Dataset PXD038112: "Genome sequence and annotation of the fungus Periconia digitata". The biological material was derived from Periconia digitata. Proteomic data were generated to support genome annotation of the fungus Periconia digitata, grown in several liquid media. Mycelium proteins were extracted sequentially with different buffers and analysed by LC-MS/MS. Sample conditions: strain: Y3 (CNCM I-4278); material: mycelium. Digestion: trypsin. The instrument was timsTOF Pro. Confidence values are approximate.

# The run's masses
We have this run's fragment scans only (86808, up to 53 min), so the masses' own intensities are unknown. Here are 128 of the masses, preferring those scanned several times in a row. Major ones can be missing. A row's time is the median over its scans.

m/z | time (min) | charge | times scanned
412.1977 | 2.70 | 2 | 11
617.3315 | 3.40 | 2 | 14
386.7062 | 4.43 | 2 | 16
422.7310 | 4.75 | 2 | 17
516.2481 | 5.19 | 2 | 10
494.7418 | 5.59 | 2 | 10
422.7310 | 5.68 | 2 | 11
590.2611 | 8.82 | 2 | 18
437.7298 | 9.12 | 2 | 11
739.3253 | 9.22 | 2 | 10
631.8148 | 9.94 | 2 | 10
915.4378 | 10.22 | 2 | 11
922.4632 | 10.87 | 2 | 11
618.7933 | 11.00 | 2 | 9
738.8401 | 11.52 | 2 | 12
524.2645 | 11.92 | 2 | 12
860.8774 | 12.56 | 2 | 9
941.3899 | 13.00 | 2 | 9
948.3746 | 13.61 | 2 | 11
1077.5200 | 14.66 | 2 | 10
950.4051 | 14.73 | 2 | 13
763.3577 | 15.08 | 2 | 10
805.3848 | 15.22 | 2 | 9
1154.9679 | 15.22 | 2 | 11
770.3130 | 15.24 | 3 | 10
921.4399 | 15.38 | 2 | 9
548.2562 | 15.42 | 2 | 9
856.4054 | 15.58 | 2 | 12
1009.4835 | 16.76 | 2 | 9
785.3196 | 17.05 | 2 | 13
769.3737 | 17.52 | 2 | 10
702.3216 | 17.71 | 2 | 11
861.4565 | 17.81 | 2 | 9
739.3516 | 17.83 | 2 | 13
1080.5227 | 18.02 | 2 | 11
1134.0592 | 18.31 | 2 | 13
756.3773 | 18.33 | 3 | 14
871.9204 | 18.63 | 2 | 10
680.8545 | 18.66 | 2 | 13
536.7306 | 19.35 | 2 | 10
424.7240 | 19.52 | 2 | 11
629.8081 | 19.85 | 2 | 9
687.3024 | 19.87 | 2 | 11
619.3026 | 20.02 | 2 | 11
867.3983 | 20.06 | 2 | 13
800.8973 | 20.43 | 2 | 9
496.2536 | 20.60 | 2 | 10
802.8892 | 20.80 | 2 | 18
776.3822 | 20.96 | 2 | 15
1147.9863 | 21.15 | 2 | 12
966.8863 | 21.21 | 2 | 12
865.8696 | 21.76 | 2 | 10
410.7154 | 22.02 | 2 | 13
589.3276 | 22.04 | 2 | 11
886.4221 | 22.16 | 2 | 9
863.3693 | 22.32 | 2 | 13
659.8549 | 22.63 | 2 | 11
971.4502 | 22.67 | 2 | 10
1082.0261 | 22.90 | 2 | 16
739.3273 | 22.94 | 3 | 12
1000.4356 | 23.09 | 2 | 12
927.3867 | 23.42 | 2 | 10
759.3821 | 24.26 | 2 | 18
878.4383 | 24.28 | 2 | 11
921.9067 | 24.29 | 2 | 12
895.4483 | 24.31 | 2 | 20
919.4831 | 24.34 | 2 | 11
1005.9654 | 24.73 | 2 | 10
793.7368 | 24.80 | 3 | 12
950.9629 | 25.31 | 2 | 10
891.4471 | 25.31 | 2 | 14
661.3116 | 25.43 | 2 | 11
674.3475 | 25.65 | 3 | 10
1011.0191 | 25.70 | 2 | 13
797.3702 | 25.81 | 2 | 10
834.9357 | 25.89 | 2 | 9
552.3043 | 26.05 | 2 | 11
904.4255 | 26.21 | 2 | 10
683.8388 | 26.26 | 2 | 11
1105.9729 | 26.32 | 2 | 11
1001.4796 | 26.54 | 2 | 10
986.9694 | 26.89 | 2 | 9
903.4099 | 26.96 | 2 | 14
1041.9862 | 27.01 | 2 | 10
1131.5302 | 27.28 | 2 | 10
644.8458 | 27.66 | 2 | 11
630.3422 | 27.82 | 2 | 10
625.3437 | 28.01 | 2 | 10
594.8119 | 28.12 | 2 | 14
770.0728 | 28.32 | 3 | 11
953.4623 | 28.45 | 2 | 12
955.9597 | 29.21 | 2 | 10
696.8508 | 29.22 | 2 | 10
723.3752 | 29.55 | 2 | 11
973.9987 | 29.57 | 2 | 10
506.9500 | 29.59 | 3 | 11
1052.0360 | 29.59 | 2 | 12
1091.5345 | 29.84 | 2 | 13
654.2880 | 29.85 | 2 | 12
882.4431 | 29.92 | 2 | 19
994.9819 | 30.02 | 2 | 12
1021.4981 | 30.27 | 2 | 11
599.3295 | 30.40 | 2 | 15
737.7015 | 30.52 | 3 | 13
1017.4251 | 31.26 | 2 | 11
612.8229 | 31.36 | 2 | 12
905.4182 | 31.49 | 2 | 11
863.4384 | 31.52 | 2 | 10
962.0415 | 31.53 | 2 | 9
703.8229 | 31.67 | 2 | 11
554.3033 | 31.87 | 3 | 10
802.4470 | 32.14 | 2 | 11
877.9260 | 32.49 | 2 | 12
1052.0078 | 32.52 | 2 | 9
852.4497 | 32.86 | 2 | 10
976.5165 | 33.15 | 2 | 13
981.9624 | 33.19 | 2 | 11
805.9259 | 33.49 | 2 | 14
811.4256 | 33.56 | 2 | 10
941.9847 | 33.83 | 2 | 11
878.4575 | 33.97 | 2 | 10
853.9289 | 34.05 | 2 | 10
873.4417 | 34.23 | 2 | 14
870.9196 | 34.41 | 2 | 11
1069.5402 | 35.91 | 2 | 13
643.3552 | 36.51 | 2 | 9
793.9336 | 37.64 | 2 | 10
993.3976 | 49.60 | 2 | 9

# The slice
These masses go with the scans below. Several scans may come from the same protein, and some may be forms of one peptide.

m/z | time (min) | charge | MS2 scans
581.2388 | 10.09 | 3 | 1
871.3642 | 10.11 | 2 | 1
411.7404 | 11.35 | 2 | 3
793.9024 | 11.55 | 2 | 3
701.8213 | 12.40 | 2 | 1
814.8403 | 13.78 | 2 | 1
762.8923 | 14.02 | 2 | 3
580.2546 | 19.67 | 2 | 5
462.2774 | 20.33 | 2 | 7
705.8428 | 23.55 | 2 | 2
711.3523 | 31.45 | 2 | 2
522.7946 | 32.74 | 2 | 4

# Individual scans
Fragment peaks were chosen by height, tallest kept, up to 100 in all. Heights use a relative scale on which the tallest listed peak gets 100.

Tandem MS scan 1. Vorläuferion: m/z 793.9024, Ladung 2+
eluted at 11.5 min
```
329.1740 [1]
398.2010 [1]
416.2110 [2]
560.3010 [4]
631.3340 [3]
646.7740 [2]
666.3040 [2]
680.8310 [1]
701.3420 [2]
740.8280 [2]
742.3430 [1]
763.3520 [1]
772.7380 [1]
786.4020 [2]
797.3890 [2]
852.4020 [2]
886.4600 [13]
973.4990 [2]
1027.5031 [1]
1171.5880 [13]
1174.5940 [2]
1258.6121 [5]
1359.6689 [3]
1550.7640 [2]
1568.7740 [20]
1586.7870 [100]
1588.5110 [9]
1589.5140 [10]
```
Assignment: QVTSPTSPASAPSGATK - high, 90%
From: SH3 domain-containing protein (PDIGIT_LOCUS10601, A0A9W4XMK3)
Peak labels: 398.20 is b(4)-H2O; 416.21 is b(4); 560.30 is y(6); 631.33 is y(7); 701.34 is b(7); 852.40 is b(9)-NH3; 886.46 is y(10); 973.50 is y(11); 1027.50 is b(11); 1171.59 is y(13); 1258.61 is y(14); 1359.67 is y(15); 1586.79 is parent

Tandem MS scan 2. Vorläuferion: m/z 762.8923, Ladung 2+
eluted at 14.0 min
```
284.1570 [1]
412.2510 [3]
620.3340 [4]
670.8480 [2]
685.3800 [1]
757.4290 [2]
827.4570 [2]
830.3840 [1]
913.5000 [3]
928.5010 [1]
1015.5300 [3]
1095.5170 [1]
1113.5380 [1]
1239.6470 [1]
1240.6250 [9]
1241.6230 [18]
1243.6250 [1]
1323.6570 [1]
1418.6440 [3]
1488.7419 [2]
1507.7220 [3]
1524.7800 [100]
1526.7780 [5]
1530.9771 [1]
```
Assignment: PSVPESTAATTAPPAK - high, 90%
From: SH3 domain-containing protein (PDIGIT_LOCUS10601, A0A9W4XMK3)
Peak labels: 284.16 is b(3); 412.25 is y(4); 670.85 is y(14)^2; 685.38 is y(7); 827.46 is y(9); 928.50 is y(10); 1015.53 is y(11); 1095.52 is b(12)-H2O; 1113.54 is b(12); 1241.62 is y(13); 1323.66 is y(14)-NH3; 1524.78 is parent

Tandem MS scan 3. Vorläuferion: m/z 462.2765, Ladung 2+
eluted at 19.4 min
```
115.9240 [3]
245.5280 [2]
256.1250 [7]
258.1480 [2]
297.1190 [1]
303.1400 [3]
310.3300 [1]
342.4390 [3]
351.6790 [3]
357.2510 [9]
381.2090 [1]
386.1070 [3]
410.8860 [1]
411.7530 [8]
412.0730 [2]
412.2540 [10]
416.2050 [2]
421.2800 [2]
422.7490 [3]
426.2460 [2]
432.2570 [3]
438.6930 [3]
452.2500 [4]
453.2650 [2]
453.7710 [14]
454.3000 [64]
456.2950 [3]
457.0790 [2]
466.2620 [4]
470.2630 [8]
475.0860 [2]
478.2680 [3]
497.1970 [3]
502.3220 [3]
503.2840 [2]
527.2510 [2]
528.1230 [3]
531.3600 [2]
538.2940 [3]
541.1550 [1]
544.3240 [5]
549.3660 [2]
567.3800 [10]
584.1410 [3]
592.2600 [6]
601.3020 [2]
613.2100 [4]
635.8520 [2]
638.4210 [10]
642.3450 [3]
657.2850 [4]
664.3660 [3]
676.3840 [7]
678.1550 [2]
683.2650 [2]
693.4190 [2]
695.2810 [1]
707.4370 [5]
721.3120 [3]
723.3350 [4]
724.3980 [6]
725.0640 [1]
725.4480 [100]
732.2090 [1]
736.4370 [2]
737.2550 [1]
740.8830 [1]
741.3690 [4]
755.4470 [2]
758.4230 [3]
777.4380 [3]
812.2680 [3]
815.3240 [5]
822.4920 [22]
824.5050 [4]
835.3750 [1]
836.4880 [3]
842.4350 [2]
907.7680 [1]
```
Assignment: TPSAIPPLK - very high, 99%
From: SH3 domain-containing protein (PDIGIT_LOCUS10601, A0A9W4XMK3)
Peak labels: 256.13 is int. PSA; 258.15 is a(3); 357.25 is y(3); 411.75 is y(8)^2; 421.28 is int. IPPL; 452.25 is b(5)-H2O; 453.27 is parent-H2O^2; 453.77 is parent-NH3^2; 454.30 is y(4); 466.26 is int. PSAIP; 470.26 is b(5); 567.38 is y(5); 638.42 is y(6); 664.37 is b(7); 707.44 is y(7)-H2O; 725.45 is y(7); 777.44 is b(8); 822.49 is y(8)

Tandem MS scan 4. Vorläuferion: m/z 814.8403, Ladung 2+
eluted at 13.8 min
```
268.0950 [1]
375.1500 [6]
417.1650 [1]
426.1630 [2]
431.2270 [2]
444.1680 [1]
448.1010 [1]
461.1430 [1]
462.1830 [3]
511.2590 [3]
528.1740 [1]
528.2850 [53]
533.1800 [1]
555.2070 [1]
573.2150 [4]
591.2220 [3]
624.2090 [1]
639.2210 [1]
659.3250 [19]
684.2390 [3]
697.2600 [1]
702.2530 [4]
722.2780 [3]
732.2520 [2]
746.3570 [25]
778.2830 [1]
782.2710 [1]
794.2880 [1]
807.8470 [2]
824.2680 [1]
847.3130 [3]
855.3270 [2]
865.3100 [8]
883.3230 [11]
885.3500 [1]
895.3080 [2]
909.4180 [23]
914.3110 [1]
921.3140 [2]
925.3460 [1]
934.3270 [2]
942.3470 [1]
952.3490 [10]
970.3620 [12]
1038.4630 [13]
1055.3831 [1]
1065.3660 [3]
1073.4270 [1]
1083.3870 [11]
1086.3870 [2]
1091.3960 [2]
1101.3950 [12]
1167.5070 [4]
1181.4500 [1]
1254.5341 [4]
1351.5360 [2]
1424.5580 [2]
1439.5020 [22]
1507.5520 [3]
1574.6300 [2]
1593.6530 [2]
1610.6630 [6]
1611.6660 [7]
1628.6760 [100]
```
Assignment: STADSEEYSMPQQR - very high, 99%
From: SH3 domain-containing protein (PDIGIT_LOCUS10601, A0A9W4XMK3)
Peak labels: 375.15 is b(4); 431.23 is y(3); 444.17 is b(5)-H2O; 462.18 is b(5); 511.26 is y(4)-NH3; 528.29 is y(4); 573.22 is b(6)-H2O; 591.22 is b(6); 659.33 is y(5); 702.25 is b(7)-H2O; 746.36 is y(6); 855.33 is a(8); 865.31 is b(8)-H2O; 883.32 is b(8); 909.42 is y(7); 952.35 is b(9)-H2O; 970.36 is b(9); 1038.46 is y(8); 1083.39 is b(10)-H2O; 1101.40 is b(10); 1167.51 is y(9); 1254.53 is y(10); 1351.54 is y(11)-H2O; 1628.68 is parent

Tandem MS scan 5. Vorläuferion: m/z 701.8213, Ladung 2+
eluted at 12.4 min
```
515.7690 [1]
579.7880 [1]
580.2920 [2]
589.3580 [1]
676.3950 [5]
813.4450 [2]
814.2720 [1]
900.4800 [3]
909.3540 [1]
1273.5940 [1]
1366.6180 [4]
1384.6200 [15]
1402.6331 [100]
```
Assignment: EDEESHSITLSR - high, 90%
From: SH3 domain-containing protein (PDIGIT_LOCUS10601, A0A9W4XMK3)
Peak labels: 579.79 is y(10)^2; 589.36 is y(5); 676.40 is y(6); 813.45 is y(7); 814.27 is b(7); 900.48 is y(8); 909.35 is b(8)-H2O; 1273.59 is y(11); 1402.63 is parent

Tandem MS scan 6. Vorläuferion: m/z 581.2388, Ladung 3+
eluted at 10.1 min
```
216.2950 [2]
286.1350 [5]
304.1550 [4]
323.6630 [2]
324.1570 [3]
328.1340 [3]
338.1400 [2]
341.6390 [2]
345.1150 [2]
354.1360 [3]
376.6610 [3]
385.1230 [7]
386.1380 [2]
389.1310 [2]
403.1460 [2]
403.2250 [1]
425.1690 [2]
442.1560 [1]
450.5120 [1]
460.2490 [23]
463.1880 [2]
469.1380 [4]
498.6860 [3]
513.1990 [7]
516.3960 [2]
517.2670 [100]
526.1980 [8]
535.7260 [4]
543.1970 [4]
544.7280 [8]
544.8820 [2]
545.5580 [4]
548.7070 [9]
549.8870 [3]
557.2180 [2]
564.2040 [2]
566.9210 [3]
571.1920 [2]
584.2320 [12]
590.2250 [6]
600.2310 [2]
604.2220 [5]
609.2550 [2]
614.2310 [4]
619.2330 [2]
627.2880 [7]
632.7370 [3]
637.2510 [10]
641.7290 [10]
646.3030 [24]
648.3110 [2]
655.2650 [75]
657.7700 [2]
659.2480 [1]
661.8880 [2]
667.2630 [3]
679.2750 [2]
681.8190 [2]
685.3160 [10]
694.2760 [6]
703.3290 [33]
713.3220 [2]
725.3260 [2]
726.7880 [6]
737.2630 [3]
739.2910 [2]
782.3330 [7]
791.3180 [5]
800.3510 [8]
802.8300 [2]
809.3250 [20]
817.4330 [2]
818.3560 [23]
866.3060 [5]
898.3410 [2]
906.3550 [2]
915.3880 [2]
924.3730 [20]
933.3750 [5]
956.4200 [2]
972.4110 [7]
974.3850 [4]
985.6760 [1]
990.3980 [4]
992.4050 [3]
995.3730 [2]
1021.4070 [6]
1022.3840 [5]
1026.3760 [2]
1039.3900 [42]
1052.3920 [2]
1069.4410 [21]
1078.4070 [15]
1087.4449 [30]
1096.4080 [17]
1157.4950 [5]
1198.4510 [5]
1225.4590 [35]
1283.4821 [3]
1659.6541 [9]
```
Assignment: TESHEAPGDDGEGGLDR - very high, 99%
From: SH3 domain-containing protein (PDIGIT_LOCUS10601, A0A9W4XMK3)
Peak labels: 286.14 is int. GLD; 323.66 is y(6)^2; 328.13 is b(6)^2; 338.14 is int. HEA; 354.14 is int. ESH; 376.66 is b(7)^2; 403.23 is y(3); 442.16 is int. PGDDG; 460.25 is y(4); 517.27 is y(5); 535.73 is y(11)-NH3^2; 548.71 is b(11)^2; 571.19 is int. PGDDGE; 584.23 is b(5); 604.22 is b(12)-H2O^2; 632.74 is b(13)-H2O^2; 637.25 is b(6)-H2O; 641.73 is b(13)^2; 646.30 is y(6); 655.27 is b(6); 685.32 is y(7)-H2O; 703.33 is y(7); 726.79 is b(15)^2; 791.32 is b(8)-H2O; 800.35 is y(8)-H2O; 809.33 is b(8); 818.36 is y(8); 906.36 is b(9)-H2O; 915.39 is y(9)-H2O; 924.37 is b(9); 933.38 is y(9); 972.41 is y(10)-H2O; 990.40 is y(10); 1039.39 is b(10); 1069.44 is y(11)-H2O; 1078.41 is b(11)-H2O; 1087.44 is y(11); 1096.41 is b(11); 1225.46 is b(12)

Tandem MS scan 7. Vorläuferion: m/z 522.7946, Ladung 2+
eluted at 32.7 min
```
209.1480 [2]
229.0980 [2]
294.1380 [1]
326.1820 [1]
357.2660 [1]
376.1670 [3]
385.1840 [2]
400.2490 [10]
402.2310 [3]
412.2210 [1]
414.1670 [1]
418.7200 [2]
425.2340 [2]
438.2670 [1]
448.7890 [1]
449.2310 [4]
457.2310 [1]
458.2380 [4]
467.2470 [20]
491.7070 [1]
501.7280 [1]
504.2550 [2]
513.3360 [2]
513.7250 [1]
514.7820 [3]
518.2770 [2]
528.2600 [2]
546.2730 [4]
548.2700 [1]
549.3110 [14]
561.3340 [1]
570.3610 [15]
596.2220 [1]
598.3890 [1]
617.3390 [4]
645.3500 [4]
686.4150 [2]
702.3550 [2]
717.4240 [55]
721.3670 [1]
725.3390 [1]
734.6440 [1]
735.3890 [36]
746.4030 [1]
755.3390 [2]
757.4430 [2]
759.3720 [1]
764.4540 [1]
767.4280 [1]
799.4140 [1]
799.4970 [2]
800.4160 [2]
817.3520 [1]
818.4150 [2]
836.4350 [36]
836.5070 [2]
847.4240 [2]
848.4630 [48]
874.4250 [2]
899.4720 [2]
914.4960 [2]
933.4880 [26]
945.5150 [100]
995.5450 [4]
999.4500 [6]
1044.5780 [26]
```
Assignment: VPMFGLPGVK - very high, 99%
From: SH3 domain-containing protein (PDIGIT_LOCUS10601, A0A9W4XMK3)
Peak labels: 229.10 is int. PM; 376.17 is int. PMF; 400.25 is y(4); 513.34 is y(5); 546.27 is int. PMFGL; 570.36 is y(6); 717.42 is y(7); 799.41 is b(8); 848.46 is y(8); 945.52 is y(9); 1044.58 is parent
Probable co-eluting peptide: IPTWFLNR, 2+, precursor 523.79. Ions: 549.31 is y(4); 735.39 is y(5); 836.44 is y(6); 933.49 is y(7)

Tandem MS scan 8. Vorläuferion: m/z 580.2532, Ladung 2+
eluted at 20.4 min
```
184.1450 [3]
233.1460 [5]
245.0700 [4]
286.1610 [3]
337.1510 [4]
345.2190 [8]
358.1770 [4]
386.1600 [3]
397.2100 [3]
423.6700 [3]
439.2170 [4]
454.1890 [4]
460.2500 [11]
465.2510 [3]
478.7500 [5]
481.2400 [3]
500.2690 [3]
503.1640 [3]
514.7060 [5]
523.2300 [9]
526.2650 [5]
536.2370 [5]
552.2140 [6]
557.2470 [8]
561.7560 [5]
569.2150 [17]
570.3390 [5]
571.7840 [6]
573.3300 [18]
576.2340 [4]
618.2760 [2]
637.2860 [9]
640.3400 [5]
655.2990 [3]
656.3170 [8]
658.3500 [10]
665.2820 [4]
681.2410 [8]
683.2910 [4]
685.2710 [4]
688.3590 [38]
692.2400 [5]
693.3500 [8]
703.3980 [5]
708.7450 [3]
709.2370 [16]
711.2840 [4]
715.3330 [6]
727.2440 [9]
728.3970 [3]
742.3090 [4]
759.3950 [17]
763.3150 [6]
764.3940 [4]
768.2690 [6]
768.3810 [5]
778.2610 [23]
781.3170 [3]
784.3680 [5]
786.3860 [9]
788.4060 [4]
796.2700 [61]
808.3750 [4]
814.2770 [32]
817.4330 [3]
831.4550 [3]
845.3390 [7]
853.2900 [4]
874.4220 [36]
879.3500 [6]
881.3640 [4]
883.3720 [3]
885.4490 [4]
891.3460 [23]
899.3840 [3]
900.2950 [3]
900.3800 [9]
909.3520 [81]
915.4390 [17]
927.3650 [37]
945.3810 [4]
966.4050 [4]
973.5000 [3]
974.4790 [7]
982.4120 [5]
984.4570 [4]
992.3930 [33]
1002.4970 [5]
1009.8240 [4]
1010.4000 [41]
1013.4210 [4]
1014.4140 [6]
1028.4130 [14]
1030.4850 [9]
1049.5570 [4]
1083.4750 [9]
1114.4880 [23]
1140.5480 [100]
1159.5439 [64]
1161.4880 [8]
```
Assignment: EDEESHSITL - very high, 99%
From: SH3 domain-containing protein (PDIGIT_LOCUS10601, A0A9W4XMK3)
Peak labels: 233.15 is y(2); 503.16 is b(4); 514.71 is b(9)^2; 709.24 is b(6)-H2O; 727.24 is b(6); 768.38 is y(7)-H2O; 786.39 is y(7); 796.27 is b(7)-H2O; 814.28 is b(7); 909.35 is b(8)-H2O; 915.44 is y(8); 927.37 is b(8); 1010.40 is b(9)-H2O; 1028.41 is b(9); 1030.49 is y(9)

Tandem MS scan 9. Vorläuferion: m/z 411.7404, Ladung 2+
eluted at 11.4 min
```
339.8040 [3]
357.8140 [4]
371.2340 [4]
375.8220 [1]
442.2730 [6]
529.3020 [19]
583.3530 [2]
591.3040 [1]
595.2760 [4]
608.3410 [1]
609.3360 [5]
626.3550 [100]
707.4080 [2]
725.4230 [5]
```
Assignment: PVPSAPVR - very high, 99%
From: SH3 domain-containing protein (PDIGIT_LOCUS10601, A0A9W4XMK3)
Peak labels: 371.23 is y(3); 442.27 is y(4); 529.30 is y(5); 608.34 is y(6)-H2O; 609.34 is y(6)-NH3; 626.36 is y(6); 707.41 is y(7)-H2O; 725.42 is y(7)

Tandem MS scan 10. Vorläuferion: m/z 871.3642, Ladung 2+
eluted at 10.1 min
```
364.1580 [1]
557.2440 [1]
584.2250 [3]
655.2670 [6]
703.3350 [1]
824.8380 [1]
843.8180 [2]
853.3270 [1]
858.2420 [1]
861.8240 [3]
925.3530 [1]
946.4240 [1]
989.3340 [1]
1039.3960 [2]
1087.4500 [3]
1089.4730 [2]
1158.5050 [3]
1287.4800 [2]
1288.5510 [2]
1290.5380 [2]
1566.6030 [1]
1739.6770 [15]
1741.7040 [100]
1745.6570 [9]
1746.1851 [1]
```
Same neutral mass as scan 6, in a different charge state and at about the same time. The peaks in common include scan 6's b(5), b(6), b(10), y(7) and y(11).
Assignment: TESHEAPGDDGEGGLDR - low, 60% or other - low, 40%
From: SH3 domain-containing protein (PDIGIT_LOCUS10601, A0A9W4XMK3), if the peptide is right
Peak labels: 584.23 is b(5); 655.27 is b(6); 703.34 is y(7); 1039.40 is b(10); 1087.45 is y(11); 1158.51 is y(12)

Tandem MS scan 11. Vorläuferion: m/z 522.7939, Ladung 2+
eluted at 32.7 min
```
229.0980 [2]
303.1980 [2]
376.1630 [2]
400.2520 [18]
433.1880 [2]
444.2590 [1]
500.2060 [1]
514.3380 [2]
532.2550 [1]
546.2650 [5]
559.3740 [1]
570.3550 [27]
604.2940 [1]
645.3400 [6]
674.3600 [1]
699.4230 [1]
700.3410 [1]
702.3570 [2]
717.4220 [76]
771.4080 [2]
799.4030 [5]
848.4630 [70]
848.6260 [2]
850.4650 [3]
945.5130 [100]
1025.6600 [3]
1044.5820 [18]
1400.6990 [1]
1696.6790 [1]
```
The same precursor as scan 7 and at about the same time. The peaks in common include scan 7's b(8), y(4), y(6), y(7), y(8) and y(9).
Assignment: VPMFGLPGVK - very high, 99%
From: SH3 domain-containing protein (PDIGIT_LOCUS10601, A0A9W4XMK3)
Peak labels: 229.10 is int. PM; 303.20 is y(3); 376.16 is int. PMF; 400.25 is y(4); 433.19 is int. PMFG; 532.26 is b(5); 546.27 is int. PMFGL; 570.36 is y(6); 645.34 is b(6); 717.42 is y(7); 799.40 is b(8); 848.46 is y(8); 945.51 is y(9); 1044.58 is parent

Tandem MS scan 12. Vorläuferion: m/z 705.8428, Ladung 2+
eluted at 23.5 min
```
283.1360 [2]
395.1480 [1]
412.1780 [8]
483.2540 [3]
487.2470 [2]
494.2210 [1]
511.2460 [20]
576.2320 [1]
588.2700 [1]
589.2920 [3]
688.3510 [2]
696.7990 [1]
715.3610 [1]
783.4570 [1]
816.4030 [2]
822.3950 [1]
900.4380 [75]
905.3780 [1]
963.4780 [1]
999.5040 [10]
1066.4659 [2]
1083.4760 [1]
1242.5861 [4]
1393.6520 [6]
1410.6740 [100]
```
Assignment: PANEVPDVEDVAR - very high, 99%
From: SH3 domain-containing protein (PDIGIT_LOCUS10601, A0A9W4XMK3)
Peak labels: 283.14 is b(3); 395.15 is b(4)-NH3; 412.18 is b(4); 483.25 is a(5); 494.22 is b(5)-NH3; 511.25 is b(5); 589.29 is y(5); 688.35 is y(6); 822.40 is b(8); 900.44 is y(8); 999.50 is y(9); 1066.47 is b(10); 1242.59 is y(11); 1410.67 is parent

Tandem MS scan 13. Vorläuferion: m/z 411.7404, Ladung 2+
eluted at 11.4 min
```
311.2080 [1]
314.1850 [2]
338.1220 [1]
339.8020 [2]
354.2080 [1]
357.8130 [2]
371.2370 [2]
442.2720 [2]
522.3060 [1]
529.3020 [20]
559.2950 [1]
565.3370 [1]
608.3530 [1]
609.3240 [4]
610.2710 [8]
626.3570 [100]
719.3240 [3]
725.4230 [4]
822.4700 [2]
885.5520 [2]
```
Same precursor as scan 9 and at about the same time. Shared peaks include that scan's y(3), y(4), y(5), y(6) and y(7).
Assignment: PVPSAPVR - very high, 99%
From: SH3 domain-containing protein (PDIGIT_LOCUS10601, A0A9W4XMK3)
Peak labels: 354.21 is y(3)-NH3; 371.24 is y(3); 442.27 is y(4); 529.30 is y(5); 608.35 is y(6)-H2O; 609.32 is y(6)-NH3; 626.36 is y(6); 725.42 is y(7); 822.47 is parent

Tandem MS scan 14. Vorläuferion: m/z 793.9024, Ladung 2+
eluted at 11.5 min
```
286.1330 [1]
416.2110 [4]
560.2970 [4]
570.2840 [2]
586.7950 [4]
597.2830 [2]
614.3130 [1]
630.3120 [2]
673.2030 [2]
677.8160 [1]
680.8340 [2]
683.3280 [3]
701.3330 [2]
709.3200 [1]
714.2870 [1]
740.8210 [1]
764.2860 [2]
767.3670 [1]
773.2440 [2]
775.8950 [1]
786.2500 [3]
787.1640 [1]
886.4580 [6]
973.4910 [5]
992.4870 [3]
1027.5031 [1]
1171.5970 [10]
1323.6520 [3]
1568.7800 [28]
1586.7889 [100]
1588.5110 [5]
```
Same precursor as scan 1 and at about the same time. The peaks in common include that scan's b(4), b(7), b(11), y(6), y(10), y(11) and y(13).
Assignment: QVTSPTSPASAPSGATK - high, 90%
From: SH3 domain-containing protein (PDIGIT_LOCUS10601, A0A9W4XMK3)
Peak labels: 416.21 is b(4); 560.30 is y(6); 597.28 is b(6)-NH3; 614.31 is b(6); 683.33 is b(7)-H2O; 701.33 is b(7); 886.46 is y(10); 973.49 is y(11); 1027.50 is b(11); 1171.60 is y(13); 1586.79 is parent

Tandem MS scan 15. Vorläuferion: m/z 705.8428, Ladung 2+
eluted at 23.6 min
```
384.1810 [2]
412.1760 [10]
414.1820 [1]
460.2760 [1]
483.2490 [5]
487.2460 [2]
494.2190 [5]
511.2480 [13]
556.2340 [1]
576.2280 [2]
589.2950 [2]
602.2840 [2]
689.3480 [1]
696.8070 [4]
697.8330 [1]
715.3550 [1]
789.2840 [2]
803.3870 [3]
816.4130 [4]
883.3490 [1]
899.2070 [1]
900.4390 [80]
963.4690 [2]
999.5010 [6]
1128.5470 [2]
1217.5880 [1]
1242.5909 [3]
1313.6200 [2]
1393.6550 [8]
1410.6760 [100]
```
The same precursor as scan 12 and at about the same time. Recurring here: scan 12's b(4), b(5), y(5), y(8), y(9) and y(11).
Assignment: PANEVPDVEDVAR - very high, 99%
From: SH3 domain-containing protein (PDIGIT_LOCUS10601, A0A9W4XMK3)
Peak labels: 412.18 is b(4); 494.22 is b(5)-NH3; 511.25 is b(5); 589.30 is y(5); 803.39 is y(7); 900.44 is y(8); 999.50 is y(9); 1128.55 is y(10); 1242.59 is y(11); 1313.62 is y(12); 1410.68 is parent

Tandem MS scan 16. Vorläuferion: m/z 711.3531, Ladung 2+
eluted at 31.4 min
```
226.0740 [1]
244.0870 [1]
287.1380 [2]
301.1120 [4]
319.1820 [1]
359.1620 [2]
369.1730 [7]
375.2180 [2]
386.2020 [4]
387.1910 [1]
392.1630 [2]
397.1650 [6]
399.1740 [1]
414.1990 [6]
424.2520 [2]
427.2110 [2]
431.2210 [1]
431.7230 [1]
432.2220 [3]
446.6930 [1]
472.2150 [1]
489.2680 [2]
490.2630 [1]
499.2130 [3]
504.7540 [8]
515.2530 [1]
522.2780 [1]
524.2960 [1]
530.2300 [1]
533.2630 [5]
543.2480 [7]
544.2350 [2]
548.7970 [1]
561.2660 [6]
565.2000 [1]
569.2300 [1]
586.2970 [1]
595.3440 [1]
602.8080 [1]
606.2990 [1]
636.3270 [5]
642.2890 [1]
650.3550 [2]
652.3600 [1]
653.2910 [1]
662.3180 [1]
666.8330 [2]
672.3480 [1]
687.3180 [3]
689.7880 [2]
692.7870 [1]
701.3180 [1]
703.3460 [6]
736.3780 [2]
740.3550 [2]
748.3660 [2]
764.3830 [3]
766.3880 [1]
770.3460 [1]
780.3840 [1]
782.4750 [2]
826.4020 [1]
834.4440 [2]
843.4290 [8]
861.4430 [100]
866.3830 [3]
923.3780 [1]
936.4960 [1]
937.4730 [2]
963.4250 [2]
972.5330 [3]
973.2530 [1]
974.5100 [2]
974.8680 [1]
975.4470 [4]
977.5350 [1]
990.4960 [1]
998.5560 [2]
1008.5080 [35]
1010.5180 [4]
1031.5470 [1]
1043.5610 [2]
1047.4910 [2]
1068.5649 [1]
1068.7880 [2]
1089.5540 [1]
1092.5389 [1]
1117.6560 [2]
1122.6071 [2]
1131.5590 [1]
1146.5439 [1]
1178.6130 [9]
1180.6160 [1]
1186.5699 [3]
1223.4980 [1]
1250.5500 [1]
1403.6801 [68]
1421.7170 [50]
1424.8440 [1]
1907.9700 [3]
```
Assignment: QDGLFPQNFVEK - very high, 99%
From: SH3 domain-containing protein (PDIGIT_LOCUS10601, A0A9W4XMK3)
Peak labels: 244.09 is b(2); 301.11 is b(3); 375.22 is y(3); 386.20 is a(4); 397.17 is b(4)-NH3; 414.20 is b(4); 431.22 is y(7)^2; 504.75 is y(8)^2; 522.28 is y(4); 543.25 is b(5)-H2O; 544.24 is b(5)-NH3; 561.27 is b(5); 586.30 is int. PQNFV; 636.33 is y(5); 764.38 is y(6); 843.43 is y(7)-H2O; 861.44 is y(7); 990.50 is y(8)-H2O; 1008.51 is y(8); 1047.49 is b(9); 1146.54 is b(10); 1178.61 is y(10)

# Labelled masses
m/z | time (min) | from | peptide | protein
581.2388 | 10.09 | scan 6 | TESHEAPGDDGEGGLDR | SH3 domain-containing protein (A0A9W4XMK3)
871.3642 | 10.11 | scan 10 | TESHEAPGDDGEGGLDR (uncertain) | SH3 domain-containing protein (A0A9W4XMK3), if the peptide is right
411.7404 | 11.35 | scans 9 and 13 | PVPSAPVR | SH3 domain-containing protein (A0A9W4XMK3)
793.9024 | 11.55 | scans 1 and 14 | QVTSPTSPASAPSGATK | SH3 domain-containing protein (A0A9W4XMK3)
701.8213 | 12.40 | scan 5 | EDEESHSITLSR | SH3 domain-containing protein (A0A9W4XMK3)
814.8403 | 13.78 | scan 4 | STADSEEYSMPQQR | SH3 domain-containing protein (A0A9W4XMK3)
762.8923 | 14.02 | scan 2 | PSVPESTAATTAPPAK | SH3 domain-containing protein (A0A9W4XMK3)
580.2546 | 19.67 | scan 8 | EDEESHSITL | SH3 domain-containing protein (A0A9W4XMK3)
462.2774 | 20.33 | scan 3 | TPSAIPPLK | SH3 domain-containing protein (A0A9W4XMK3)
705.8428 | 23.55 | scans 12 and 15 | PANEVPDVEDVAR | SH3 domain-containing protein (A0A9W4XMK3)
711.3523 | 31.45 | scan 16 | QDGLFPQNFVEK | SH3 domain-containing protein (A0A9W4XMK3)
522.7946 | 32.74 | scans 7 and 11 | VPMFGLPGVK | SH3 domain-containing protein (A0A9W4XMK3)

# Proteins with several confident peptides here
- Scans 1, 2, 3, 4, 5, 6, 7, 8, 9, 11, 12, 13, 14, 15 and 16: 11 peptides of SH3 domain-containing protein (PDIGIT_LOCUS10601, A0A9W4XMK3). These scans cover residues 252-263, 327-343, 357-372, 519-535, 683-706, 720-744, 787-794 and 820-828 of its 1388 residues. Scan 10 may belong here too.